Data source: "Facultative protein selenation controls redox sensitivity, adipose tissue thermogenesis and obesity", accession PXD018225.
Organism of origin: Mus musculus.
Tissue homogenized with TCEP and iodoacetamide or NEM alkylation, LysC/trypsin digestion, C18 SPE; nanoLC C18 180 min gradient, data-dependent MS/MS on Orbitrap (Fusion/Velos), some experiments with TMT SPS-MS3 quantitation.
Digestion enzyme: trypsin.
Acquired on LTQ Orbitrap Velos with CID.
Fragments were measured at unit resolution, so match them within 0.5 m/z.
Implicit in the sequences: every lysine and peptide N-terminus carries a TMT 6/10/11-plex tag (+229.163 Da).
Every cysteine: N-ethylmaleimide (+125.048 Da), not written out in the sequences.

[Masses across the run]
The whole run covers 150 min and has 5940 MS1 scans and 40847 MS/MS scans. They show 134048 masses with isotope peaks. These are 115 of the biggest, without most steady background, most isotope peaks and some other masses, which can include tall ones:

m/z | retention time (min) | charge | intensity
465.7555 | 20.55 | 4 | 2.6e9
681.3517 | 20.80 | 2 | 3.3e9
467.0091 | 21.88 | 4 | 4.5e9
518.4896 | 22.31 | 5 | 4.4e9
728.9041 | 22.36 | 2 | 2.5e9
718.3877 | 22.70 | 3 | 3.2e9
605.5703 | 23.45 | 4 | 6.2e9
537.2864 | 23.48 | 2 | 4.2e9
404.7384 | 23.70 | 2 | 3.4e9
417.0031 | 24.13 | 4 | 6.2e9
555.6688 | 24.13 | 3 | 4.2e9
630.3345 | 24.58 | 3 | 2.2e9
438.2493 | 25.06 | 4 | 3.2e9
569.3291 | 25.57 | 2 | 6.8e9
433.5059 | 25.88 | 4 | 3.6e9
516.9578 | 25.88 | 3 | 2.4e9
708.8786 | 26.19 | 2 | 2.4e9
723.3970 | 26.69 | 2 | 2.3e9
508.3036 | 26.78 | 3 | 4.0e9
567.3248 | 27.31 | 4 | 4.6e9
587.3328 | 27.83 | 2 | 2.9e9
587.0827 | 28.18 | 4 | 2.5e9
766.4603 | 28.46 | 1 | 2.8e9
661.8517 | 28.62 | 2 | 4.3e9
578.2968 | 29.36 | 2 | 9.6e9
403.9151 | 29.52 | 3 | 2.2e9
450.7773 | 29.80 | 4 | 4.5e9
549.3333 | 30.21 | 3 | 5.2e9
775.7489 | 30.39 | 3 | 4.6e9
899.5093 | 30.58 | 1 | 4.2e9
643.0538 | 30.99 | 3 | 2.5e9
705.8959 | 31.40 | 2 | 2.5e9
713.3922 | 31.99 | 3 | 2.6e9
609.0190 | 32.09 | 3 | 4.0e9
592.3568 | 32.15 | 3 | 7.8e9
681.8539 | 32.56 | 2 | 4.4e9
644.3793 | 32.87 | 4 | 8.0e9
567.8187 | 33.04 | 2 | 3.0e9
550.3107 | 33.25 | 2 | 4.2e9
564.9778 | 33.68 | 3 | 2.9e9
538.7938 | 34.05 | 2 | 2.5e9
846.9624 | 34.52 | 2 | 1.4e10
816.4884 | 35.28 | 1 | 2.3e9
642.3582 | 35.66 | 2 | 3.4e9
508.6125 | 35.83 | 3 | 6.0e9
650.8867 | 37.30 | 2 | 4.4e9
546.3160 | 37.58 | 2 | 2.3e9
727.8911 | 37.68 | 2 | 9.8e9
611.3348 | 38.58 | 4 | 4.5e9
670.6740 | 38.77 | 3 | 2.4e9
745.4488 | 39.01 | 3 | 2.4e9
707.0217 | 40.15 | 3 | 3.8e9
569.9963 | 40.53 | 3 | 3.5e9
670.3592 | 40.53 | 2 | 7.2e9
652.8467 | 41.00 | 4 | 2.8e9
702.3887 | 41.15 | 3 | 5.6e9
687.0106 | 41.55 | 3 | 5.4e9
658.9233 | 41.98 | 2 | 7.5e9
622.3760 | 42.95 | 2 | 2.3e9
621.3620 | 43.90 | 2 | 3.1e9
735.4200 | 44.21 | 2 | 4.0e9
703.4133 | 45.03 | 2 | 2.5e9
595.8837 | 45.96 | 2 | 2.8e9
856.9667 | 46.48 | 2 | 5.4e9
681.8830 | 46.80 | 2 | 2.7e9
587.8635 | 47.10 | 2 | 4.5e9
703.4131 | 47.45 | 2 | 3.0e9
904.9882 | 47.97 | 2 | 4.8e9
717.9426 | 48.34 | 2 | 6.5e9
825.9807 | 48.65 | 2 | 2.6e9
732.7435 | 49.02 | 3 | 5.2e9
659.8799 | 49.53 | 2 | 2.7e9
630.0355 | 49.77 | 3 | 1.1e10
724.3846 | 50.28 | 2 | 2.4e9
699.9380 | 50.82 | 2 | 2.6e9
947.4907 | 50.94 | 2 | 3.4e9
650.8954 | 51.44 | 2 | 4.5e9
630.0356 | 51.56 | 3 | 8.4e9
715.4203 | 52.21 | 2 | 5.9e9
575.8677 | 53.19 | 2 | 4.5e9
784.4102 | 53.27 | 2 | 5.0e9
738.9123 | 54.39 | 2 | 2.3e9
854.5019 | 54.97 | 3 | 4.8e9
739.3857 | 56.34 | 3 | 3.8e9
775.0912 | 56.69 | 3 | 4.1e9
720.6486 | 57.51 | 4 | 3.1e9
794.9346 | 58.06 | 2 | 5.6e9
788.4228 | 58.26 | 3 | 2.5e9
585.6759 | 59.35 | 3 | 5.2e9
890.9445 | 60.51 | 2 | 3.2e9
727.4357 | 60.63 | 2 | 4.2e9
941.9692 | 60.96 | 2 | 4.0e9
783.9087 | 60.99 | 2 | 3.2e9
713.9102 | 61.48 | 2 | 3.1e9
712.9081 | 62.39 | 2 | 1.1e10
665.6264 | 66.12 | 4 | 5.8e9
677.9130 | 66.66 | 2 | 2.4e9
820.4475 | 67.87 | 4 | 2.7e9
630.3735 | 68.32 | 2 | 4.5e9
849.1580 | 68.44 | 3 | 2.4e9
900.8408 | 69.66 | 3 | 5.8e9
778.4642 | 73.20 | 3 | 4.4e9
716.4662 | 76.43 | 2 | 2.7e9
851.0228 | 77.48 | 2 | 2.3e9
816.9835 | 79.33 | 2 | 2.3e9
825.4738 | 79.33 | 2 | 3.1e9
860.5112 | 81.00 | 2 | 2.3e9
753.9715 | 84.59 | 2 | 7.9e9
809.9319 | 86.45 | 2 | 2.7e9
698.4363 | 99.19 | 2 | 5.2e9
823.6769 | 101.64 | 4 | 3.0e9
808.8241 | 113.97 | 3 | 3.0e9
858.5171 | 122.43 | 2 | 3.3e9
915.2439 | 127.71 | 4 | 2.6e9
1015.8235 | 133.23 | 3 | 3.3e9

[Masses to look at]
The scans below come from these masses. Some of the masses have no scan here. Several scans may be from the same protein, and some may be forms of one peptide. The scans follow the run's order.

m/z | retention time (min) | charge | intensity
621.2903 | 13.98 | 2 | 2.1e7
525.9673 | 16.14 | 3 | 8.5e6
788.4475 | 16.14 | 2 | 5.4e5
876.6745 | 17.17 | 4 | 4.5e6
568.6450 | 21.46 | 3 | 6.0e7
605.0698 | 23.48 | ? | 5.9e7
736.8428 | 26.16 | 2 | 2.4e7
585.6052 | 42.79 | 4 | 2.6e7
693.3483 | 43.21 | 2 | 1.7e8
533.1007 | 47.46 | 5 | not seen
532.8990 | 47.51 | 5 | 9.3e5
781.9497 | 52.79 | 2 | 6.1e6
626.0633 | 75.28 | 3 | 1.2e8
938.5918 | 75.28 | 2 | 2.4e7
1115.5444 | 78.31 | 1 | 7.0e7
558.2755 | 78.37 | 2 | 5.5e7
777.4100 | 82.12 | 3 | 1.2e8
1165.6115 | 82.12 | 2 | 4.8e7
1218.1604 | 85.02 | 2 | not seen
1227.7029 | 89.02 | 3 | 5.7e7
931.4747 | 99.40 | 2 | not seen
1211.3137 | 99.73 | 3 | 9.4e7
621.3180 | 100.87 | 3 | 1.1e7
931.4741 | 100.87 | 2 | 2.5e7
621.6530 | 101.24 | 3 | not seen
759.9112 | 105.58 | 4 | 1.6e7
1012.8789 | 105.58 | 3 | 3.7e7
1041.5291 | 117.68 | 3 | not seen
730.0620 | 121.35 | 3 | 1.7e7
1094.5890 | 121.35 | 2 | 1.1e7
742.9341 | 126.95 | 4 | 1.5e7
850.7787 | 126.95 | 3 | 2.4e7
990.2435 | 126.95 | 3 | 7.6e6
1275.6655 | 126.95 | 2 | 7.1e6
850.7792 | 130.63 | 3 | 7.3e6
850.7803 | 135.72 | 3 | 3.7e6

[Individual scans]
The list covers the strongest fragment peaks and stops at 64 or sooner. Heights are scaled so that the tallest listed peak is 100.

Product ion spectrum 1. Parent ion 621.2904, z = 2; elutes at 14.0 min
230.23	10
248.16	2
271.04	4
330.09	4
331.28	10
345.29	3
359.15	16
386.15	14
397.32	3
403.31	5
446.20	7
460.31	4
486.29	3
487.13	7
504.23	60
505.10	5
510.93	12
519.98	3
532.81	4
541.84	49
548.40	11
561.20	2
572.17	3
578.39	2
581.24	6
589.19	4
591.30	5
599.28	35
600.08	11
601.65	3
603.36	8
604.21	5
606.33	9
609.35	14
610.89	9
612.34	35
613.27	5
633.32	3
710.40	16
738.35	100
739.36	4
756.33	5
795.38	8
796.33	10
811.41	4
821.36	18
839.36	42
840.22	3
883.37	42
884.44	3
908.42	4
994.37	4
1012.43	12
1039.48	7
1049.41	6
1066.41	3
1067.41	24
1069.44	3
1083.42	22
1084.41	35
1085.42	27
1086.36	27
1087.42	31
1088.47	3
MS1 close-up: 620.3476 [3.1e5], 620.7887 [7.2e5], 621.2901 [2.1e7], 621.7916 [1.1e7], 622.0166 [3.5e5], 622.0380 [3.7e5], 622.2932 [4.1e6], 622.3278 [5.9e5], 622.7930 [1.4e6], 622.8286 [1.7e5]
Rank 1: ESYETCR, firm
Protein: Small ribosomal subunit protein bS21m (Mrps21, P58059)
Annotation: 331.28 is a1, 359.15 is b1, 386.15 is y2-17, 403.31 is y2, 446.20 is b2, 486.29 is y3-18, 487.13 is y3-17, 504.23 is y3, 505.10 is y3 13C, 581.24 is a3, 591.30 is b3-18, 609.35 is b3, 612.34 is parent-18^2, 633.32 is y4, 710.40 is a4, 738.35 is b4, 739.36 is b4 13C, 796.33 is y5, 811.41 is a5, 821.36 is b5-18, 839.36 is b5, 840.22 is b5 13C, 883.37 is y6, 884.44 is y6 13C, 1039.48 is a6, 1049.41 is b6-18, 1067.41 is b6

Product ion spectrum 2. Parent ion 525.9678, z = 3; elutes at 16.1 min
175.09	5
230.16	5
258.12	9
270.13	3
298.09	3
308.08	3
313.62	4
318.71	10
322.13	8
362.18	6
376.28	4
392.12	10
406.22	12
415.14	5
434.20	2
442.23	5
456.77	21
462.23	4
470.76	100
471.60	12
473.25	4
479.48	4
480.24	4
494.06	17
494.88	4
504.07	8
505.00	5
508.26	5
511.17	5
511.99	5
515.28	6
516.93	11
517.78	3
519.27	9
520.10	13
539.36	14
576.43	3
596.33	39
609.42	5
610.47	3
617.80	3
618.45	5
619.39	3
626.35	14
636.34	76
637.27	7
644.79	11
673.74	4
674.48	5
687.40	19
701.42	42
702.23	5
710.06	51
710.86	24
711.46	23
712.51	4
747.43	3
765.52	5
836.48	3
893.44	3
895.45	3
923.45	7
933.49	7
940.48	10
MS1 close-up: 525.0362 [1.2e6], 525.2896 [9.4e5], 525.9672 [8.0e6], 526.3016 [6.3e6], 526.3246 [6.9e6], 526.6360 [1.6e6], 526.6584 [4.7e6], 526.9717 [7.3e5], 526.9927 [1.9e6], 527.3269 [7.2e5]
Rank 1: ERQPAEPPGPLR, firm
Protein: Tensin-1 (Tns1, E9Q0S6)
Annotation: 175.09 is y1, 258.12 is b2^2, 318.71 is y6^2, 406.22 is b5^2, 442.23 is y4, 470.76 is b6^2, 515.28 is b2, 519.27 is b7^2, 520.10 is parent-18^3, 539.36 is y5, 596.33 is b9^2, 609.42 is y11^2, 626.35 is b3-17, 636.34 is y6, 637.27 is y6 13C, 644.79 is b10^2, 701.42 is b11^2, 765.52 is y7, 836.48 is y8, 933.49 is y9, 940.48 is b6

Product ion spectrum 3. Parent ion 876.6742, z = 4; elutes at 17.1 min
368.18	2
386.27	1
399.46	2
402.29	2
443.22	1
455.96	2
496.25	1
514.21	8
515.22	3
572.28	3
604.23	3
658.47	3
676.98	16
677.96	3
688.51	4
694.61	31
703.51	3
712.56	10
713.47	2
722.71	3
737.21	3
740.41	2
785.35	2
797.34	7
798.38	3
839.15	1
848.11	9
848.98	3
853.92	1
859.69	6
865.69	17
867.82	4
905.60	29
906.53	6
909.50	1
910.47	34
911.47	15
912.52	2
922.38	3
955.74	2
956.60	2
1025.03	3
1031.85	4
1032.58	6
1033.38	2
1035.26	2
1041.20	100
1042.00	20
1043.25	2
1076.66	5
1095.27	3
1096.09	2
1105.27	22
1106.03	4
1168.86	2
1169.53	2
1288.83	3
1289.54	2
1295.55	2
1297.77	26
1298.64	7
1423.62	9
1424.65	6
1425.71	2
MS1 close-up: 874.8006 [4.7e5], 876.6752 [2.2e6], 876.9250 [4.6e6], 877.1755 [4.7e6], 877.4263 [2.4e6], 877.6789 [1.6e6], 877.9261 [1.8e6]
Rank 1: GDP(+15.99)GPAGLP(+15.99)GSQGAP(+15.99)GTP(+15.99)GPVGAP(+15.99)GDAGQRGEP(+15.99)GSR, tentative
Protein: Collagen alpha-2(V) chain (Col5a2, Q3U962), if the peptide is right
Annotation: 572.28 is b4, 658.47 is y13^2, 676.98 is b13^2, 694.61 is y22^3, 737.21 is y24^3, 740.41 is b6, 797.34 is b7, 798.38 is b7 13C, 848.11 is b17^2, 865.69 is y28^3, 905.60 is y19^2, 910.47 is b8, 911.47 is b8 13C, 1041.20 is y22^2, 1076.66 is y23^2, 1095.27 is b23^2, 1105.27 is y24^2, 1297.77 is y28^2, 1423.62 is b14, 1424.65 is b14 13C

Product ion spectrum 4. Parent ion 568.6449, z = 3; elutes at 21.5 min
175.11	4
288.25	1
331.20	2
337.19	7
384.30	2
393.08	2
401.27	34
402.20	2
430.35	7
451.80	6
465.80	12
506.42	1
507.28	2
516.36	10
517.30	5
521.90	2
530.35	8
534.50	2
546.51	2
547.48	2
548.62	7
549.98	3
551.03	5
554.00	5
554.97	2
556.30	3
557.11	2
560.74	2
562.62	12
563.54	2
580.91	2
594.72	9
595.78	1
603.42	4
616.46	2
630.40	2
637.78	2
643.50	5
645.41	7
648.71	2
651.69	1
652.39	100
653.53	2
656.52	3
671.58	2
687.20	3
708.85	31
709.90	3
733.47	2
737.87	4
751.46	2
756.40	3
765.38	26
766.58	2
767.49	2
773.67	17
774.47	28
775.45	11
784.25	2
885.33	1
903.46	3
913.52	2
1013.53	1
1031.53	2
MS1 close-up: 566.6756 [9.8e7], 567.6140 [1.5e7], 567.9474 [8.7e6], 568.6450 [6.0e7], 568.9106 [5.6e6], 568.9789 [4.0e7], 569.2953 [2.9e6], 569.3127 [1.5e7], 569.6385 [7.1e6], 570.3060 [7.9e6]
Rank 1: TVSRQEEEDLLR, firm
Protein: Inhibitor of nuclear factor kappa-B kinase-interacting protein (Ikbip, Q9DBZ1)
Annotation: 175.11 is y1, 331.20 is b1, 401.27 is y3, 402.20 is y3 13C, 430.35 is b2, 465.80 is b6^2, 516.36 is y4, 530.35 is b7^2, 562.62 is parent-18^3, 594.72 is b8^2 or y9^2, 637.78 is y10^2, 643.50 is b9-18^2, 645.41 is y5, 652.39 is b9^2, 656.52 is b4-17, 708.85 is b10^2, 765.38 is b11^2, 774.47 is y6, 775.45 is y6 13C, 903.46 is y7, 1031.53 is y8

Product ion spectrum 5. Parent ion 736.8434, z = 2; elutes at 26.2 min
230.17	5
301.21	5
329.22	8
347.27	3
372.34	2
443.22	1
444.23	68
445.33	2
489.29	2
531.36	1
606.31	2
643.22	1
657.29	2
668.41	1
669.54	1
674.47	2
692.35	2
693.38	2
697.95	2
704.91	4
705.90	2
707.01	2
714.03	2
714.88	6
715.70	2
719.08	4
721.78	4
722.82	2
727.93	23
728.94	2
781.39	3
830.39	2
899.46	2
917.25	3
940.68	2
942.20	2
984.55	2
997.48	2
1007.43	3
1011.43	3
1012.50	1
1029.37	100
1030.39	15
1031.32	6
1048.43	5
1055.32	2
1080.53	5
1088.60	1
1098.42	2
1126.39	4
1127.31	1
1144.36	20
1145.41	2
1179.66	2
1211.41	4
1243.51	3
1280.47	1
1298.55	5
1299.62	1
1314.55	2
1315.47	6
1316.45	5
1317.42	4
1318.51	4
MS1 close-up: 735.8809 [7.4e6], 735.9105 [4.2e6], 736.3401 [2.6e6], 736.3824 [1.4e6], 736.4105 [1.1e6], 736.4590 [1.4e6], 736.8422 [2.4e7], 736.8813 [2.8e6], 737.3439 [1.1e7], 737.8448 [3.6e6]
Rank 1: VDSCASMYSR, firm
Protein: AP-3 complex subunit delta-1 (Ap3d1, O54774)
Annotation: 301.21 is a1, 329.22 is b1, 444.23 is b2, 445.33 is b2 13C, 727.93 is parent-18^2, 830.39 is b5, 917.25 is b6, 942.20 is y7, 1011.43 is y8-18, 1012.50 is y8-18 13C, 1029.37 is y8, 1048.43 is b7, 1126.39 is y9-18, 1144.36 is y9, 1145.41 is y9 13C, 1211.41 is b8, 1298.55 is b9, 1299.62 is b9 13C

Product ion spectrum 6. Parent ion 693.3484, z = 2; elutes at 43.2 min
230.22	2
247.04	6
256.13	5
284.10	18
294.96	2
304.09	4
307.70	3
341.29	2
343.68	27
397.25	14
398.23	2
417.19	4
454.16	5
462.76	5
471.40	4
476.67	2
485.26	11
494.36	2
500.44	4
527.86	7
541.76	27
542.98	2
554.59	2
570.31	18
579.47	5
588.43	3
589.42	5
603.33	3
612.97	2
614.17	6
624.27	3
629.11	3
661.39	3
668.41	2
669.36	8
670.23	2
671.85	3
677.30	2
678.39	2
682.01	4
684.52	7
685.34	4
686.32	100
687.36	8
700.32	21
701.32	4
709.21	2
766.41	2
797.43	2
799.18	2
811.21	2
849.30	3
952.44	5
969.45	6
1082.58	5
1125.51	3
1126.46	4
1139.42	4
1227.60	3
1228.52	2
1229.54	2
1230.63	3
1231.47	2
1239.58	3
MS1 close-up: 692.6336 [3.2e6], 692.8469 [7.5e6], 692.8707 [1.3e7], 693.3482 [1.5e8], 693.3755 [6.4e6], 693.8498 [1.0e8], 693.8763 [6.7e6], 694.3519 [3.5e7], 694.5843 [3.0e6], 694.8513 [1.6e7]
Rank 1: NRADPWLGC, firm
Protein: Small ribosomal subunit protein bS21m (Mrps21, P58059)
Annotation: 247.04 is y1, 304.09 is y2, 343.68 is b4^2, 417.19 is y3, 485.26 is b6^2, 500.44 is b2, 541.76 is b7^2, 570.31 is b8^2, 603.33 is y4, 668.41 is b4-18, 669.36 is b4-17, 670.23 is b4-17 13C, 686.32 is b4, 687.36 is b4 13C, 700.32 is y5, 701.32 is y5 13C, 766.41 is b5-17, 952.44 is b6-17, 969.45 is b6, 1082.58 is b7

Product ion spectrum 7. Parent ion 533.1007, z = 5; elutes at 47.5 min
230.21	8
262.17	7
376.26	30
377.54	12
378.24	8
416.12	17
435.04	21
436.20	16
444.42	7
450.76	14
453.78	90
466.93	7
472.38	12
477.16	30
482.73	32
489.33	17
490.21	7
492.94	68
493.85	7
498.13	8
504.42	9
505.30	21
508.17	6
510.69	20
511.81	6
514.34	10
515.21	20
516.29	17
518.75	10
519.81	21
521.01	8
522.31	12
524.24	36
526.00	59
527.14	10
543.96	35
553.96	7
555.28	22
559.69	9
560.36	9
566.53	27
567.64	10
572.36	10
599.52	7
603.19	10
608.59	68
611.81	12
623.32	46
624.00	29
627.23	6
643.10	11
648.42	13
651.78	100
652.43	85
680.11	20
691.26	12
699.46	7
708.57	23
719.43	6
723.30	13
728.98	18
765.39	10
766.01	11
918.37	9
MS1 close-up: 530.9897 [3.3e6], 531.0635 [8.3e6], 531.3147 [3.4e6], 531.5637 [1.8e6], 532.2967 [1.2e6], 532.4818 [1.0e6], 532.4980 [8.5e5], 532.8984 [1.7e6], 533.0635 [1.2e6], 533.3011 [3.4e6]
Rank 1: HGGNYLLFNLSEQRPDITK with an M+1 precursor, firm
Protein: Tensin-1 (Tns1, E9Q0S6)
Annotation: 376.26 is y1, 477.16 is y2, 492.94 is b7^2, 543.96 is y7^2, 566.53 is b8^2, 572.36 is y3-18, 608.59 is y8^2, 623.32 is b9^2, 651.78 is y9^2, 680.11 is b10^2, 699.46 is y10-18^2, 708.57 is y10^2, 765.39 is y11^2

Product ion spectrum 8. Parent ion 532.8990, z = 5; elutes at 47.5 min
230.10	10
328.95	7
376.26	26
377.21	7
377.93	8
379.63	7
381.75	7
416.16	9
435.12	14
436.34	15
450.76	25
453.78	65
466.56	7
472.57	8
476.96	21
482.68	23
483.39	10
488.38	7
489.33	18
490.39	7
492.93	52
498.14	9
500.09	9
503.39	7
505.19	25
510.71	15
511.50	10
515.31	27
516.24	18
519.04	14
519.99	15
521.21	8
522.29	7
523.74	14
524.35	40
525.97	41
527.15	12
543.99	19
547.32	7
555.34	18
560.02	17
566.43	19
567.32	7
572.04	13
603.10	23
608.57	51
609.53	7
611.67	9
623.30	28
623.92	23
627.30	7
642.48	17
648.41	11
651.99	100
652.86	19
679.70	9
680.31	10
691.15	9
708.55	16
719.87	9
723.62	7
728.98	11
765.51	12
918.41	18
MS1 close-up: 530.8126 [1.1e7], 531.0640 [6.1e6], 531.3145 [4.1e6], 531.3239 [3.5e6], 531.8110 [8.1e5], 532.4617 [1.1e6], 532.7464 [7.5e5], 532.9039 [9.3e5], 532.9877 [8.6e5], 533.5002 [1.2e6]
Rank 1: HGGNYLLFNLSEQRPDITK, firm
Protein: Tensin-1 (Tns1, E9Q0S6)
Annotation: 376.26 is y1, 377.21 is y1 13C, 379.63 is b5^2, 435.12 is y9^3, 436.34 is b6^2, 492.93 is b7^2, 543.99 is y7^2, 566.43 is b8^2, 608.57 is y8^2, 623.30 is b9^2, 651.99 is y9^2, 708.55 is y10^2, 723.62 is b11^2, 765.51 is y11^2 or y18^3

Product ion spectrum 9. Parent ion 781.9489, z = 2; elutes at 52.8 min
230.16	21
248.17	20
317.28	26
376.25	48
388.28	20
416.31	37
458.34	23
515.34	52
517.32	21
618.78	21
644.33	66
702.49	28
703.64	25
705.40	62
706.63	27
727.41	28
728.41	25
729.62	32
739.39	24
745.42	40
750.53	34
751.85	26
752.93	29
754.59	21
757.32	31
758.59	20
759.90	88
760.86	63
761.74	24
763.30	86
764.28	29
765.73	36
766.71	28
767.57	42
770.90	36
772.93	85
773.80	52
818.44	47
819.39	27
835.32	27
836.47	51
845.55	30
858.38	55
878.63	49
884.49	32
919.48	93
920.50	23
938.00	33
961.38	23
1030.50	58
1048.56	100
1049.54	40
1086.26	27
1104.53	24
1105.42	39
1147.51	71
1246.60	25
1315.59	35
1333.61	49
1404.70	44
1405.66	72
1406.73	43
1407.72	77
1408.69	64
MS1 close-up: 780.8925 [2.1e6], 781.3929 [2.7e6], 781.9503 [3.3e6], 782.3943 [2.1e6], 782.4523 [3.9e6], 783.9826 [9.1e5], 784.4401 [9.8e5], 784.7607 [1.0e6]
Rank 1: SVVETLCTK, firm
Protein: Inositol polyphosphate-5-phosphatase A (Inpp5a, Q7TNC9)
Annotation: 317.28 is b1, 376.25 is y1, 388.28 is a2, 416.31 is b2, 515.34 is b3, 644.33 is b4, 705.40 is y3, 727.41 is b5-18, 745.42 is b5, 772.93 is parent-18^2, 818.44 is y4, 819.39 is y4 13C, 858.38 is b6, 919.48 is y5, 920.50 is y5 13C, 1048.56 is y6, 1049.54 is y6 13C, 1147.51 is y7, 1246.60 is y8

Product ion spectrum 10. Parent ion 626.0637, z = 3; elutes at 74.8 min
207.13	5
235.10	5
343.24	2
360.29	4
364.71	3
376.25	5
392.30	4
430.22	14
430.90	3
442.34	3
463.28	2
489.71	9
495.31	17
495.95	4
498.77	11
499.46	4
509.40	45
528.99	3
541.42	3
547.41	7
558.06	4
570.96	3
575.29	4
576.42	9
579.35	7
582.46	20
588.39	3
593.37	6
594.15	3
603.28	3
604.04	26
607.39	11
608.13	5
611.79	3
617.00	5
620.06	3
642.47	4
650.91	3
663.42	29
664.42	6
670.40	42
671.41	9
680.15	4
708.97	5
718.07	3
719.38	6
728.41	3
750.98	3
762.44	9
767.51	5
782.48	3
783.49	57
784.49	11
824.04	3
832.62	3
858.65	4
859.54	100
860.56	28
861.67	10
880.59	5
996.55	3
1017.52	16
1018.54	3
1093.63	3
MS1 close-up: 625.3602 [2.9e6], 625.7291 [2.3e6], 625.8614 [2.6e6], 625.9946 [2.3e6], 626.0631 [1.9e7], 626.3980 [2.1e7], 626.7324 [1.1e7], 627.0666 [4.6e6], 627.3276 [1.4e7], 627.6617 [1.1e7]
Rank 1: LVVELPHPVSSKL, firm
Protein: Prostaglandin reductase-3 (Ptgr3, Q8BGC4)
Annotation: 343.24 is b1, 430.22 is y6^2, 442.34 is b2, 489.71 is y7-18^2, 498.77 is y7^2, 509.40 is b7^2, 541.42 is b3, 547.41 is y8^2, 576.42 is y3, 582.46 is b12^3, 604.04 is y9^2, 607.39 is b9^2, 650.91 is b10^2, 663.42 is y4, 664.42 is y4 13C, 670.40 is b4, 671.41 is b4 13C, 718.07 is y11^2, 762.44 is y5, 767.51 is y12^2, 783.49 is b5, 784.49 is b5 13C, 859.54 is y6, 860.56 is y6 13C, 880.59 is b6, 996.55 is y7, 1017.52 is b7, 1018.54 is b7 13C, 1093.63 is y8

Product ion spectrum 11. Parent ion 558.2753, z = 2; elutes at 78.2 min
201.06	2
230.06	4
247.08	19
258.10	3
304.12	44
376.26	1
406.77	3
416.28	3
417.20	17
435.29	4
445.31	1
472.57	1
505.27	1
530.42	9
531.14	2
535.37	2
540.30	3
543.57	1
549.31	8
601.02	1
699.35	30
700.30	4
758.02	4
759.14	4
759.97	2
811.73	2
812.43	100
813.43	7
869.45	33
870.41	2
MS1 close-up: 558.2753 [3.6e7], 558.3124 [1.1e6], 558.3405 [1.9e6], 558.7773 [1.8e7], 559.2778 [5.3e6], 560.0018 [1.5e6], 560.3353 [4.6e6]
Relative to scan 6, this peptide measures about 270.15 Da lighter. The peaks in common include scan 6's y1, y2 and y3. Shifted by that mass: that scan's b4 to 416.28 (b2 here), b6 to 699.35 (b4 here), b7 to 812.43 (b5 here).
Rank 1: ADPWLGC, firm
Protein: Small ribosomal subunit protein bS21m (Mrps21, P58059)
Annotation: 230.06 is y1-17, 247.08 is y1, 304.12 is y2, 416.28 is b2, 417.20 is y3, 549.31 is parent-18^2, 699.35 is b4, 812.43 is b5, 813.43 is b5 13C, 869.45 is b6, 870.41 is b6 13C

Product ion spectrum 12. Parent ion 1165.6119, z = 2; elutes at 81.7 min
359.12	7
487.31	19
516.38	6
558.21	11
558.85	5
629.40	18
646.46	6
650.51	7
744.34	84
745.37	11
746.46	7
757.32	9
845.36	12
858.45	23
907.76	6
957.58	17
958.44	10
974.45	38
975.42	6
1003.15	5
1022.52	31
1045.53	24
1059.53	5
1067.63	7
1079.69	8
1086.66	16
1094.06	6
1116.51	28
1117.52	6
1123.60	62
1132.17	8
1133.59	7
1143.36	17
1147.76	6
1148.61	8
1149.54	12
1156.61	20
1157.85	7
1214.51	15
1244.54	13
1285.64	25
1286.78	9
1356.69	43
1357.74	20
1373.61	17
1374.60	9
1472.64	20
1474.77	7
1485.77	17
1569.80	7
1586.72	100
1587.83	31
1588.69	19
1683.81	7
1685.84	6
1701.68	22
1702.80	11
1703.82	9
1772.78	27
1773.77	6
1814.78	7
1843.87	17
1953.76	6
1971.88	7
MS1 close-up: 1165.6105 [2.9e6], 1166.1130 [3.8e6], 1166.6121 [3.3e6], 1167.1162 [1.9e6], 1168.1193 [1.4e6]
Rank 1: EQAADTEAAQEVTQLLVER, firm
Protein: AP-3 complex subunit delta-1 (Ap3d1, O54774)
Annotation: 359.12 is b1, 487.31 is b2, 516.38 is y4, 558.21 is b3, 629.40 is y5 or b4, 744.34 is b5, 745.37 is b5 13C, 757.32 is y6, 845.36 is b6, 858.45 is y7, 957.58 is y8, 958.44 is y8 13C, 974.45 is b7, 975.42 is b7 13C, 1045.53 is b8, 1086.66 is y9, 1116.51 is b9, 1117.52 is b9 13C, 1156.61 is parent-18^2, 1214.51 is y10, 1244.54 is b10, 1285.64 is y11, 1286.78 is y11 13C, 1356.69 is y12, 1357.74 is y12 13C, 1373.61 is b11, 1374.60 is b11 13C, 1472.64 is b12, 1485.77 is y13, 1569.80 is y14-17, 1586.72 is y14, 1587.83 is y14 13C, 1701.68 is b14 or y15, 1772.78 is y16, 1773.77 is y16 13C, 1814.78 is b15, 1843.87 is y17, 1971.88 is y18

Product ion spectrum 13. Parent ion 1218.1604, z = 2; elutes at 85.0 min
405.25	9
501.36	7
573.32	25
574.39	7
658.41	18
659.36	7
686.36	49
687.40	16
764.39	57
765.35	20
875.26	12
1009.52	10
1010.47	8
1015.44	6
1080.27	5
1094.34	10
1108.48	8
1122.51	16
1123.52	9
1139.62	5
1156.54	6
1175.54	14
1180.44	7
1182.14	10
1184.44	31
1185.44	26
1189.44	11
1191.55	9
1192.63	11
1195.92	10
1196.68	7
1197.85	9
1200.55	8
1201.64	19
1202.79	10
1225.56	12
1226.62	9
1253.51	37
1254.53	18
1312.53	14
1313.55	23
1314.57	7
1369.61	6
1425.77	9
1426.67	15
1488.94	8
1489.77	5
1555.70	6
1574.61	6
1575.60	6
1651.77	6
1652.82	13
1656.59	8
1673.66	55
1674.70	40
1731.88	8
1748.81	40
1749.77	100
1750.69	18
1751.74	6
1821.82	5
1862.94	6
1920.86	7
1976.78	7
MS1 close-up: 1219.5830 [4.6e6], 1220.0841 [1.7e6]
Rank 1: QTNLPPEISPGNLMVVQPDR with an M+1 precursor, fair / QTNLPPEISPGN(+0.98)LMVVQPDR, speculative
Deamidation and a 13C precursor both add about 1 Da.
Protein: Phosphoinositide 3-kinase adapter protein 1 (Pik3ap1, Q9EQ32)
Annotation for the first candidate: 573.32 is b3, 574.39 is b3 13C, 658.41 is a4, 686.36 is b4, 687.40 is b4 13C, 1009.52 is b7, 1122.51 is b8, 1123.52 is b8 13C, 1191.55 is b9-18, 1192.63 is b9-17, 1225.56 is y11, 1226.62 is y11 13C, 1312.53 is y12, 1425.77 is y13, 1651.77 is y15, 1731.88 is y16-17, 1748.81 is y16

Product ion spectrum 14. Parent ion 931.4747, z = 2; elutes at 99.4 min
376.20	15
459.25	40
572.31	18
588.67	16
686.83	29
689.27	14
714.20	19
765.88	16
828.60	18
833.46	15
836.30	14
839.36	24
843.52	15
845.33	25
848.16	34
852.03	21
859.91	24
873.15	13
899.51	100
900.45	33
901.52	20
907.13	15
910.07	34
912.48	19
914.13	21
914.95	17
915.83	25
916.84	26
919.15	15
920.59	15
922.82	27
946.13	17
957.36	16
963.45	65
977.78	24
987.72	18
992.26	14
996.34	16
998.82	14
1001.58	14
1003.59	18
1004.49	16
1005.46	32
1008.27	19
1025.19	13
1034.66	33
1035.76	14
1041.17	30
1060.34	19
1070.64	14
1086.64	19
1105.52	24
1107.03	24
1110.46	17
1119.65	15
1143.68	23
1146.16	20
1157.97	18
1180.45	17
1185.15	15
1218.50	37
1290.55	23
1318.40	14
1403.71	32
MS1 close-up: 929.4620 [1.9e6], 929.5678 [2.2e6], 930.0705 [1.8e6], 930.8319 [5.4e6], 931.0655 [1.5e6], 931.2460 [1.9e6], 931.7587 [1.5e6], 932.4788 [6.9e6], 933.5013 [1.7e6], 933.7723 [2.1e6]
Rank 1: NDIFEDAAILCQR, firm
Protein: Exocyst complex component 5 (Exoc5, Q3TPX4)
Annotation: 459.25 is b2, 572.31 is b3, 899.51 is y7, 900.45 is y7 13C, 963.45 is b6, 1034.66 is b7, 1035.76 is b7 13C, 1105.52 is b8, 1143.68 is y9, 1218.50 is b9, 1290.55 is y10, 1403.71 is y11

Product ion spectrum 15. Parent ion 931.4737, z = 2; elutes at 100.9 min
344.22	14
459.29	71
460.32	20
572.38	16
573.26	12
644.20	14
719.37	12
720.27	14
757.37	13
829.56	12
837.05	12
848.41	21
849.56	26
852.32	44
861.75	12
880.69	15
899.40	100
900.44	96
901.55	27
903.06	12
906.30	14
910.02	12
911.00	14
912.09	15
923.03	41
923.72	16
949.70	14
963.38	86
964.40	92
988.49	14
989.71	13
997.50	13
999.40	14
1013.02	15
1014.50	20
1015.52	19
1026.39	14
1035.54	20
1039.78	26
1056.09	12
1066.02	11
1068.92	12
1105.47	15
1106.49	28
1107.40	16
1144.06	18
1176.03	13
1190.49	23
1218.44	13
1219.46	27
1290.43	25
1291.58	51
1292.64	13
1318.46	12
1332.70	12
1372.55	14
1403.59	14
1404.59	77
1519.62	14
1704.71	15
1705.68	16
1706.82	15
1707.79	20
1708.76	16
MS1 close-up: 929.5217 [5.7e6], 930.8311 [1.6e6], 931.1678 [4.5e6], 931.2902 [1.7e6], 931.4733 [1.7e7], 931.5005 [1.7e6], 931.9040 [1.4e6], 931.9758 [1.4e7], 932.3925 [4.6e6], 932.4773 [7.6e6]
Same precursor as scan 14, but 2 min later. Shared peaks include that scan's b2, b6, b8, b9, y7, y10 and y11.
Rank 1: NDIFEDAAILCQR, firm
Protein: Exocyst complex component 5 (Exoc5, Q3TPX4)
Annotation: 344.22 is b1, 459.29 is b2, 460.32 is b2 13C, 572.38 is b3 or y9^2, 644.20 is y4, 719.37 is b4, 757.37 is y5, 848.41 is b5, 899.40 is y7, 963.38 is b6, 1014.50 is y8, 1105.47 is b8, 1218.44 is b9, 1290.43 is y10, 1403.59 is y11

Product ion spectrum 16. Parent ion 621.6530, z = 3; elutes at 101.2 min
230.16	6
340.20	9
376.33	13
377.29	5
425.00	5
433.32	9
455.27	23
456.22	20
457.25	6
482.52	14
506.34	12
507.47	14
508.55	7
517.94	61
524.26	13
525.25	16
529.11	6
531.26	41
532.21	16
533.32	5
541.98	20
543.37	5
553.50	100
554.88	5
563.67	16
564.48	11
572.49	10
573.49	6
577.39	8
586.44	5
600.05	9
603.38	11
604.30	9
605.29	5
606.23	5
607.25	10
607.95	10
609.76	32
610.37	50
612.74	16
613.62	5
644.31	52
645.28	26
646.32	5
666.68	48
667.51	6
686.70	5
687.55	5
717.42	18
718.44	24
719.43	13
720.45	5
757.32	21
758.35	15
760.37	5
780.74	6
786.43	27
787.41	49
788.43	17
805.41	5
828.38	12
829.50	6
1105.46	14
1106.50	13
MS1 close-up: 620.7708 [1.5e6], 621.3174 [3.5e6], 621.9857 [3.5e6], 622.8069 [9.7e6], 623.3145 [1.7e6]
Rank 1: NDIFEDAAILCQR with an M+1 precursor, good
Protein: Exocyst complex component 5 (Exoc5, Q3TPX4)
Annotation: 482.52 is b6^2, 517.94 is b7^2, 531.26 is y3, 532.21 is y3 13C, 553.50 is b8^2, 572.49 is y9^2 or b3, 609.76 is b9^2, 644.31 is y4, 645.28 is y4 13C, 666.68 is b10^2, 757.32 is y5, 828.38 is y6, 829.50 is y6 13C, 1105.46 is b8

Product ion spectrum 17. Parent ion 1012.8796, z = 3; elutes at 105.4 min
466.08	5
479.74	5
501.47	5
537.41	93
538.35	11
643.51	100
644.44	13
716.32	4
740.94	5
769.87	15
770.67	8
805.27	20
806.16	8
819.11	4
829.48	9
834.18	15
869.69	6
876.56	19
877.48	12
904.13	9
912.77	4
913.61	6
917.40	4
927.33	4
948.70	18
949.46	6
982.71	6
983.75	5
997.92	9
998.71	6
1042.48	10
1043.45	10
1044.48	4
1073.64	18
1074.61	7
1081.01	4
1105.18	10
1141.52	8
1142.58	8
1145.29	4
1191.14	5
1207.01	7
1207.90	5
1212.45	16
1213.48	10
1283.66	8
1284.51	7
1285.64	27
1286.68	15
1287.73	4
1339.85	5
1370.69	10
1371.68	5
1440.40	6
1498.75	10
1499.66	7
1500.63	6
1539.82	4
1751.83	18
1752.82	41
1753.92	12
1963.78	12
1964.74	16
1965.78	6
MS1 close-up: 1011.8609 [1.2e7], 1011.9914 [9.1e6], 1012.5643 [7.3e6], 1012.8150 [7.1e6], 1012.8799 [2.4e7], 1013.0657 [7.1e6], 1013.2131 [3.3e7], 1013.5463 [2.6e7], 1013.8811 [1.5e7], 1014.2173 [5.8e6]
Rank 1: EKLEDPDPGVQSAAVNVICELAR, firm
Protein: AP-3 complex subunit delta-1 (Ap3d1, O54774)
Annotation: 479.74 is b4^2, 537.41 is b5^2, 643.51 is b7^2, 716.32 is y5, 740.94 is y13-18^2, 769.87 is b10^2, 829.48 is b3, 834.18 is b11^2, 876.56 is y16^2, 904.13 is b13-18^2, 948.70 is b14^2, 982.71 is y18^2, 997.92 is b15^2, 1042.48 is y8, 1073.64 is b5, 1074.61 is b5 13C, 1141.52 is y9, 1212.45 is y10, 1213.48 is y10 13C, 1283.66 is y11, 1284.51 is y11 13C, 1285.64 is b7, 1286.68 is b7 13C, 1370.69 is y12, 1371.68 is y12 13C, 1498.75 is y13, 1499.66 is y13 13C, 1751.83 is y16

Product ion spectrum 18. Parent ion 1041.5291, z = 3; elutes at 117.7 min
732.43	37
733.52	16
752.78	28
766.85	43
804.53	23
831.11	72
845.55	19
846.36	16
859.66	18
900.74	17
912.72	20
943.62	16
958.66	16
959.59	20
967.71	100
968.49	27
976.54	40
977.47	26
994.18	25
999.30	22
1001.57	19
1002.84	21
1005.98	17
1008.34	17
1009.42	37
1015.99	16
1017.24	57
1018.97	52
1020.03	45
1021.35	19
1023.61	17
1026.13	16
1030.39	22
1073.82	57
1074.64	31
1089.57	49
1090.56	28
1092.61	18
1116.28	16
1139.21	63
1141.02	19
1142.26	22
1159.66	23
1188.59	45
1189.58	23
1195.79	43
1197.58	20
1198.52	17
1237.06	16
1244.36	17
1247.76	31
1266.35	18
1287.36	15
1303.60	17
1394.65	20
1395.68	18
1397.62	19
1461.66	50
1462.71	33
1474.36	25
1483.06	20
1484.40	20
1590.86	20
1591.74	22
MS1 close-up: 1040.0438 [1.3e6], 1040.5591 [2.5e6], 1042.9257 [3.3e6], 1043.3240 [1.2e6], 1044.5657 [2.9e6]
Rank 1: VGYLAASQCFHEGTDVIMLTTNQIR with an M+1 precursor, good
Protein: AP-3 complex subunit delta-1 (Ap3d1, O54774)
Annotation: 732.43 is y6, 766.85 is b11^2, 804.53 is b6, 831.11 is b12^2, 845.55 is y7, 859.66 is b13^2, 958.66 is b15-18^2 or y8-18, 967.71 is b15^2, 976.54 is y8, 977.47 is y8 13C, 1001.57 is b8-18, 1017.24 is b16^2, 1073.82 is b17^2, 1089.57 is y9, 1090.56 is y9 13C, 1116.28 is y18^2, 1139.21 is b18^2, 1159.66 is y19^2, 1188.59 is y10, 1189.58 is y10 13C, 1195.79 is b19^2, 1247.76 is b9, 1287.36 is y22^2, 1303.60 is y11, 1394.65 is b10, 1395.68 is b10 13C, 1397.62 is y24^2, 1461.66 is y13, 1462.71 is y13 13C, 1474.36 is b24^2, 1590.86 is y14, 1591.74 is y14 13C

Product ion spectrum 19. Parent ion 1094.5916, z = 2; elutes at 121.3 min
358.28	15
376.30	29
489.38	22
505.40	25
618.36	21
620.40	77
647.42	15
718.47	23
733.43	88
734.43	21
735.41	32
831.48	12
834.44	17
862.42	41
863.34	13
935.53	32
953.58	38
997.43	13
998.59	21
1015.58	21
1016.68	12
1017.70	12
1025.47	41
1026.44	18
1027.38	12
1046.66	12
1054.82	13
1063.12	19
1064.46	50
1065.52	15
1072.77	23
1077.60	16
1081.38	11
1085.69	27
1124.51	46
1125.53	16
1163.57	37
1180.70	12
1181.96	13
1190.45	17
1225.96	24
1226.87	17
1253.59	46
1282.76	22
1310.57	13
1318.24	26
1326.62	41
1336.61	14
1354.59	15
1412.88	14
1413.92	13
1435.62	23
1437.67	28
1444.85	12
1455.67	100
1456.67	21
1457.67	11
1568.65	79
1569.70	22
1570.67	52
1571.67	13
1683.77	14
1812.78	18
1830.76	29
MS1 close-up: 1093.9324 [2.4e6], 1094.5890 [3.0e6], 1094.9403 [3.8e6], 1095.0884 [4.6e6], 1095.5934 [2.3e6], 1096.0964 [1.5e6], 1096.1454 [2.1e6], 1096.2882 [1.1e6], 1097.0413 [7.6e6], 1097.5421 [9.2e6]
Rank 1: QFIDEYVETVDMLK, firm
Protein: Phosphoinositide 3-kinase adapter protein 1 (Pik3ap1, Q9EQ32)
Annotation: 358.28 is b1 or y1-18, 376.30 is y1, 489.38 is y2, 505.40 is b2, 618.36 is b3, 620.40 is y3, 733.43 is b4, 734.43 is b4 13C, 735.41 is y4, 834.44 is y5, 862.42 is b5, 863.34 is b5 13C, 935.53 is y6, 997.43 is a6, 1025.47 is b6, 1026.44 is b6 13C, 1064.46 is y7, 1065.52 is y7 13C, 1085.69 is parent-18^2, 1124.51 is b7, 1125.53 is b7 13C, 1163.57 is y8, 1253.59 is b8, 1326.62 is y9, 1336.61 is b9-18, 1354.59 is b9, 1435.62 is b10-18, 1437.67 is y10-18, 1455.67 is y10, 1456.67 is y10 13C, 1568.65 is b11, 1569.70 is b11 13C, 1570.67 is y11, 1571.67 is y11 13C, 1683.77 is y12, 1812.78 is b13, 1830.76 is y13

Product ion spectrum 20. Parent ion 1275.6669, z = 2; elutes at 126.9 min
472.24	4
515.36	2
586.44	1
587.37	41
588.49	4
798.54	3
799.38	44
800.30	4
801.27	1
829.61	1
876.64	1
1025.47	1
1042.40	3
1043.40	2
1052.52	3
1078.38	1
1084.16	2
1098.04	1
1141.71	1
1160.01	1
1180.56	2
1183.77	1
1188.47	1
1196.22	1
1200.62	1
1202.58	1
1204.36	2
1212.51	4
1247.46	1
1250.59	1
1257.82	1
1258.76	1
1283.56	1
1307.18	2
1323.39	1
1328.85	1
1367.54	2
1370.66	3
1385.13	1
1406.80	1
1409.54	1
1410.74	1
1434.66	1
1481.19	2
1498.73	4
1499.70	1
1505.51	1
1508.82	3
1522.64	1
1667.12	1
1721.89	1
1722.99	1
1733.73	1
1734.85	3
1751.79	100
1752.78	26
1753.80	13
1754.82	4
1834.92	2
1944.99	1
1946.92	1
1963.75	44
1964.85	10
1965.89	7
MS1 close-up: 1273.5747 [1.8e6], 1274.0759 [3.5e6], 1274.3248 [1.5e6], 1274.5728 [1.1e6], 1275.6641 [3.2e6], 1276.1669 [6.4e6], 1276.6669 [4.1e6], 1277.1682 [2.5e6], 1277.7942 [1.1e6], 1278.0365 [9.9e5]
Relative to scan 17, this peptide measures about 486.30 Da lighter. Recurring here: that scan's y8, y10, y12, y13 and y16. Shifted by that mass: scan 17's b5 to 587.37 (b3 here), b7 to 799.38 (b5 here).
Rank 1: LEDPDPGVQSAAVNVICELAR, firm
Protein: AP-3 complex subunit delta-1 (Ap3d1, O54774)
Annotation: 472.24 is b2, 587.37 is b3, 588.49 is b3 13C, 799.38 is b5, 800.30 is b5 13C, 1042.40 is y8, 1043.40 is y8 13C, 1052.52 is b8, 1180.56 is b9, 1212.51 is y10, 1370.66 is y12, 1498.73 is y13, 1499.70 is y13 13C, 1508.82 is b13, 1721.89 is b15, 1722.99 is b15 13C, 1734.85 is y16-17, 1751.79 is y16, 1752.78 is y16 13C, 1834.92 is b16, 1963.75 is y18, 1964.85 is y18 13C

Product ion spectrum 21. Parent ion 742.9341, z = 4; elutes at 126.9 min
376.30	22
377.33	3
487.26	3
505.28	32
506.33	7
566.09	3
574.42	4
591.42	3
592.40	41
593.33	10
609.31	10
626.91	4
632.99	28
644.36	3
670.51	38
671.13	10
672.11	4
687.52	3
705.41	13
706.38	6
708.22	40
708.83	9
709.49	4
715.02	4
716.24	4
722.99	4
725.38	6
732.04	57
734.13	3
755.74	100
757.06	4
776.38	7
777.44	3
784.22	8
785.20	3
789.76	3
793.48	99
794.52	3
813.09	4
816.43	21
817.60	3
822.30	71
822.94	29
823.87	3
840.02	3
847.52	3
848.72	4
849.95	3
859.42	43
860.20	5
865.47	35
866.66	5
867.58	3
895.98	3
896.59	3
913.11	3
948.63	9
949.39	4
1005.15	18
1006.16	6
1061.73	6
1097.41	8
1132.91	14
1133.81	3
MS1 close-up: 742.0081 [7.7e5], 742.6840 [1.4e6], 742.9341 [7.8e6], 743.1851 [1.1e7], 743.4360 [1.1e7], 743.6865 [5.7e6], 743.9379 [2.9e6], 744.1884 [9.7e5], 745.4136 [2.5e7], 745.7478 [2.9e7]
Rank 1: HLEEVLEMKQEALLAAISEK, firm
Protein: ELKS/Rab6-interacting/CAST family member 1 (Erc1, Q99MI1)
Annotation: 376.30 is y1, 377.33 is y1 13C, 487.26 is y2-18, 505.28 is y2, 506.33 is y2 13C, 574.42 is y3-18, 591.42 is b3-18, 592.40 is y3, 593.33 is y3 13C, 609.31 is b3, 632.99 is b12^3, 670.51 is b13^3, 705.41 is y4, 706.38 is y4 13C, 708.22 is b14^3, 732.04 is b15^3, 755.74 is b16^3, 776.38 is y5, 777.44 is y5 13C, 793.48 is b17^3, 822.30 is b18^3, 847.52 is y6, 865.47 is b19^3, 913.11 is b11^2, 948.63 is b12^2, 1005.15 is b13^2, 1097.41 is b15^2, 1132.91 is b16^2

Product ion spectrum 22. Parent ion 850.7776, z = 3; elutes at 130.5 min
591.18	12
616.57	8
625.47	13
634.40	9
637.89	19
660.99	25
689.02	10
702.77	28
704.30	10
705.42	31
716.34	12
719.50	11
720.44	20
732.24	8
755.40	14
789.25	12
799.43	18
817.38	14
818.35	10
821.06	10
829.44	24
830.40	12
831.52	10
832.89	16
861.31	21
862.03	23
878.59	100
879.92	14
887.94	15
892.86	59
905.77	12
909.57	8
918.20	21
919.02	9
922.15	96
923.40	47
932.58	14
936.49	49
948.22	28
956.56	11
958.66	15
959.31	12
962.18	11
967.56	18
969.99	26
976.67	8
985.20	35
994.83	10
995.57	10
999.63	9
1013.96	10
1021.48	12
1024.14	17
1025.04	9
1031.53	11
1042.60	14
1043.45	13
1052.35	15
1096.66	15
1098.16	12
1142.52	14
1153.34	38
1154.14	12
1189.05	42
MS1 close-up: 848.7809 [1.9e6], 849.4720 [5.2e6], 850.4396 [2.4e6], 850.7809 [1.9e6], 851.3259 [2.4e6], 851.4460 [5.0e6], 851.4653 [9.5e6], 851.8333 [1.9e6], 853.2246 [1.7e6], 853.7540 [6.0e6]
Relative to scan 17, the neutral mass is about 486.31 Da lighter. Recurring here: that scan's y5 and y8. Moved by the same mass, divided by the ion's charge: scan 17's b14^2 to 705.42 (b12^2 here).
Rank 1: LEDPDPGVQSAAVNVICELAR, good
Protein: AP-3 complex subunit delta-1 (Ap3d1, O54774)
Annotation: 634.40 is b10^2, 705.42 is b12^2, 716.34 is y5, 799.43 is b5 or y14^2, 829.44 is y6, 830.40 is y6 13C, 918.20 is b16^2, 1042.60 is y8, 1096.66 is b18^2, 1153.34 is b19^2, 1189.05 is b20^2

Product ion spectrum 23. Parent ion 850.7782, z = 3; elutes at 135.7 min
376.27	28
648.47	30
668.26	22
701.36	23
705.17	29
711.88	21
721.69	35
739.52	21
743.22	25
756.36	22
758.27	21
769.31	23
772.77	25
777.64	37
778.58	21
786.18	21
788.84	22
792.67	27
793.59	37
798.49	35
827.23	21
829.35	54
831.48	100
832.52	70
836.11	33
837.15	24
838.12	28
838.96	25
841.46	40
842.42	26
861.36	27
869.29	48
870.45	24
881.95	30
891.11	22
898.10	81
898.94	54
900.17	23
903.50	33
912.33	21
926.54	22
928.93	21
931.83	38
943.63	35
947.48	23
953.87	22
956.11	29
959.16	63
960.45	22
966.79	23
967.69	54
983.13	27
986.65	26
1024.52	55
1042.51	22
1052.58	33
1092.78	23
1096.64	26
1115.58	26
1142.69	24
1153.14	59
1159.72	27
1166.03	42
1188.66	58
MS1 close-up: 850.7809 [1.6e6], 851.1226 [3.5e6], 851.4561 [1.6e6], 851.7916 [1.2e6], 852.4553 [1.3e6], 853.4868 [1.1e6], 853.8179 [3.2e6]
The same precursor as scan 22, but 5 min later. Recurring here: scan 22's b18^2, b19^2, b20^2, y6 and y8.
Rank 1: LEDPDPGVQSAAVNVICELAR, good
Protein: AP-3 complex subunit delta-1 (Ap3d1, O54774)
Annotation: 829.35 is y6, 861.36 is b15^2, 1042.51 is y8, 1052.58 is b8, 1096.64 is b18^2, 1153.14 is b19^2, 1188.66 is b20^2

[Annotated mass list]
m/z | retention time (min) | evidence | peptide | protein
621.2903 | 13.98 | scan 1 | ESYETCR | Mrps21
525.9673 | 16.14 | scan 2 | ERQPAEPPGPLR | Tns1
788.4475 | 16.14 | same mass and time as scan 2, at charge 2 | ERQPAEPPGPLR | Tns1
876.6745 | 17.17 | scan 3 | GDP(+15.99)GPAGLP(+15.99)GSQGAP(+15.99)GTP(+15.99)GPVGAP(+15.99)GDAGQRGEP(+15.99)GSR (only a guess) | Col5a2, if the peptide is right
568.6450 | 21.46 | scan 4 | TVSRQEEEDLLR | Ikbip
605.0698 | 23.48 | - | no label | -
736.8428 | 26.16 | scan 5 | VDSCASMYSR | Ap3d1
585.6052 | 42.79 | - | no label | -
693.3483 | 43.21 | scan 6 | NRADPWLGC | Mrps21
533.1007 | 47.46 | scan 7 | HGGNYLLFNLSEQRPDITK with an M+1 precursor | Tns1
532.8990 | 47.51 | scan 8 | HGGNYLLFNLSEQRPDITK | Tns1
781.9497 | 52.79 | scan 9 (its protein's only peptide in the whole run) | SVVETLCTK | Inpp5a (rests on one peptide)
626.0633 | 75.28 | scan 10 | LVVELPHPVSSKL | Ptgr3
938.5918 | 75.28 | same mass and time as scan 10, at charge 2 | LVVELPHPVSSKL | Ptgr3
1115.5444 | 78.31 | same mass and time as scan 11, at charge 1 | ADPWLGC | Mrps21
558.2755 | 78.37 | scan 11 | ADPWLGC | Mrps21
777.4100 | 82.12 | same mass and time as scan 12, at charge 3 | EQAADTEAAQEVTQLLVER | Ap3d1
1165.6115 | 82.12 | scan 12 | EQAADTEAAQEVTQLLVER | Ap3d1
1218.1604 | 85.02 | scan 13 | QTNLPPEISPGNLMVVQPDR with an M+1 precursor (uncertain) | Pik3ap1
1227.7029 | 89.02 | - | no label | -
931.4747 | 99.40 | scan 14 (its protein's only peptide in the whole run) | NDIFEDAAILCQR | Exoc5 (rests on one peptide)
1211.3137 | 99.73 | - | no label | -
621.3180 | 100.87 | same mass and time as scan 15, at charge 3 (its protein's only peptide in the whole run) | NDIFEDAAILCQR | Exoc5 (rests on one peptide)
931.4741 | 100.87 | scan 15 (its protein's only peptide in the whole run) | NDIFEDAAILCQR | Exoc5 (rests on one peptide)
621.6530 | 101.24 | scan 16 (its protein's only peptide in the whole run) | NDIFEDAAILCQR with an M+1 precursor | Exoc5 (rests on one peptide)
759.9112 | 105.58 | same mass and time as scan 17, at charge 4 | EKLEDPDPGVQSAAVNVICELAR | Ap3d1
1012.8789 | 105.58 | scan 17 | EKLEDPDPGVQSAAVNVICELAR | Ap3d1
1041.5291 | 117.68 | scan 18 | VGYLAASQCFHEGTDVIMLTTNQIR with an M+1 precursor | Ap3d1
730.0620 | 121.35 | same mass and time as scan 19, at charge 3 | QFIDEYVETVDMLK | Pik3ap1
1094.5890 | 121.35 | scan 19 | QFIDEYVETVDMLK | Pik3ap1
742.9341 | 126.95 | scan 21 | HLEEVLEMKQEALLAAISEK | Erc1
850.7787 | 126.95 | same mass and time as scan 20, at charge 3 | LEDPDPGVQSAAVNVICELAR | Ap3d1
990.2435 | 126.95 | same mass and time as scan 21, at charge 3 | HLEEVLEMKQEALLAAISEK | Erc1
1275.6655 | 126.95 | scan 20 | LEDPDPGVQSAAVNVICELAR | Ap3d1
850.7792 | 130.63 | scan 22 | LEDPDPGVQSAAVNVICELAR | Ap3d1
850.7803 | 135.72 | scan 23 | LEDPDPGVQSAAVNVICELAR | Ap3d1

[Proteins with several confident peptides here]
- Scans 1, 6 and 11: 3 peptides of Small ribosomal subunit protein bS21m (Mrps21, P58059). These scans cover residues 55-61 and 79-87 of its 87 residues.
- Scans 2, 7 and 8: 2 peptides of Tensin-1 (Tns1, E9Q0S6). These scans cover residues 222-240 and 1038-1049 of its 1888 residues.
- Scans 5, 12, 17, 18, 20, 22 and 23: 5 peptides of AP-3 complex subunit delta-1 (Ap3d1, O54774). These scans cover residues 93-117, 190-212, 538-556 and 1146-1155 of its 1199 residues.
- Scans 13 and 19: 2 peptides of Phosphoinositide 3-kinase adapter protein 1 (Pik3ap1, Q9EQ32). These scans cover residues 167-186 and 390-403 of its 811 residues.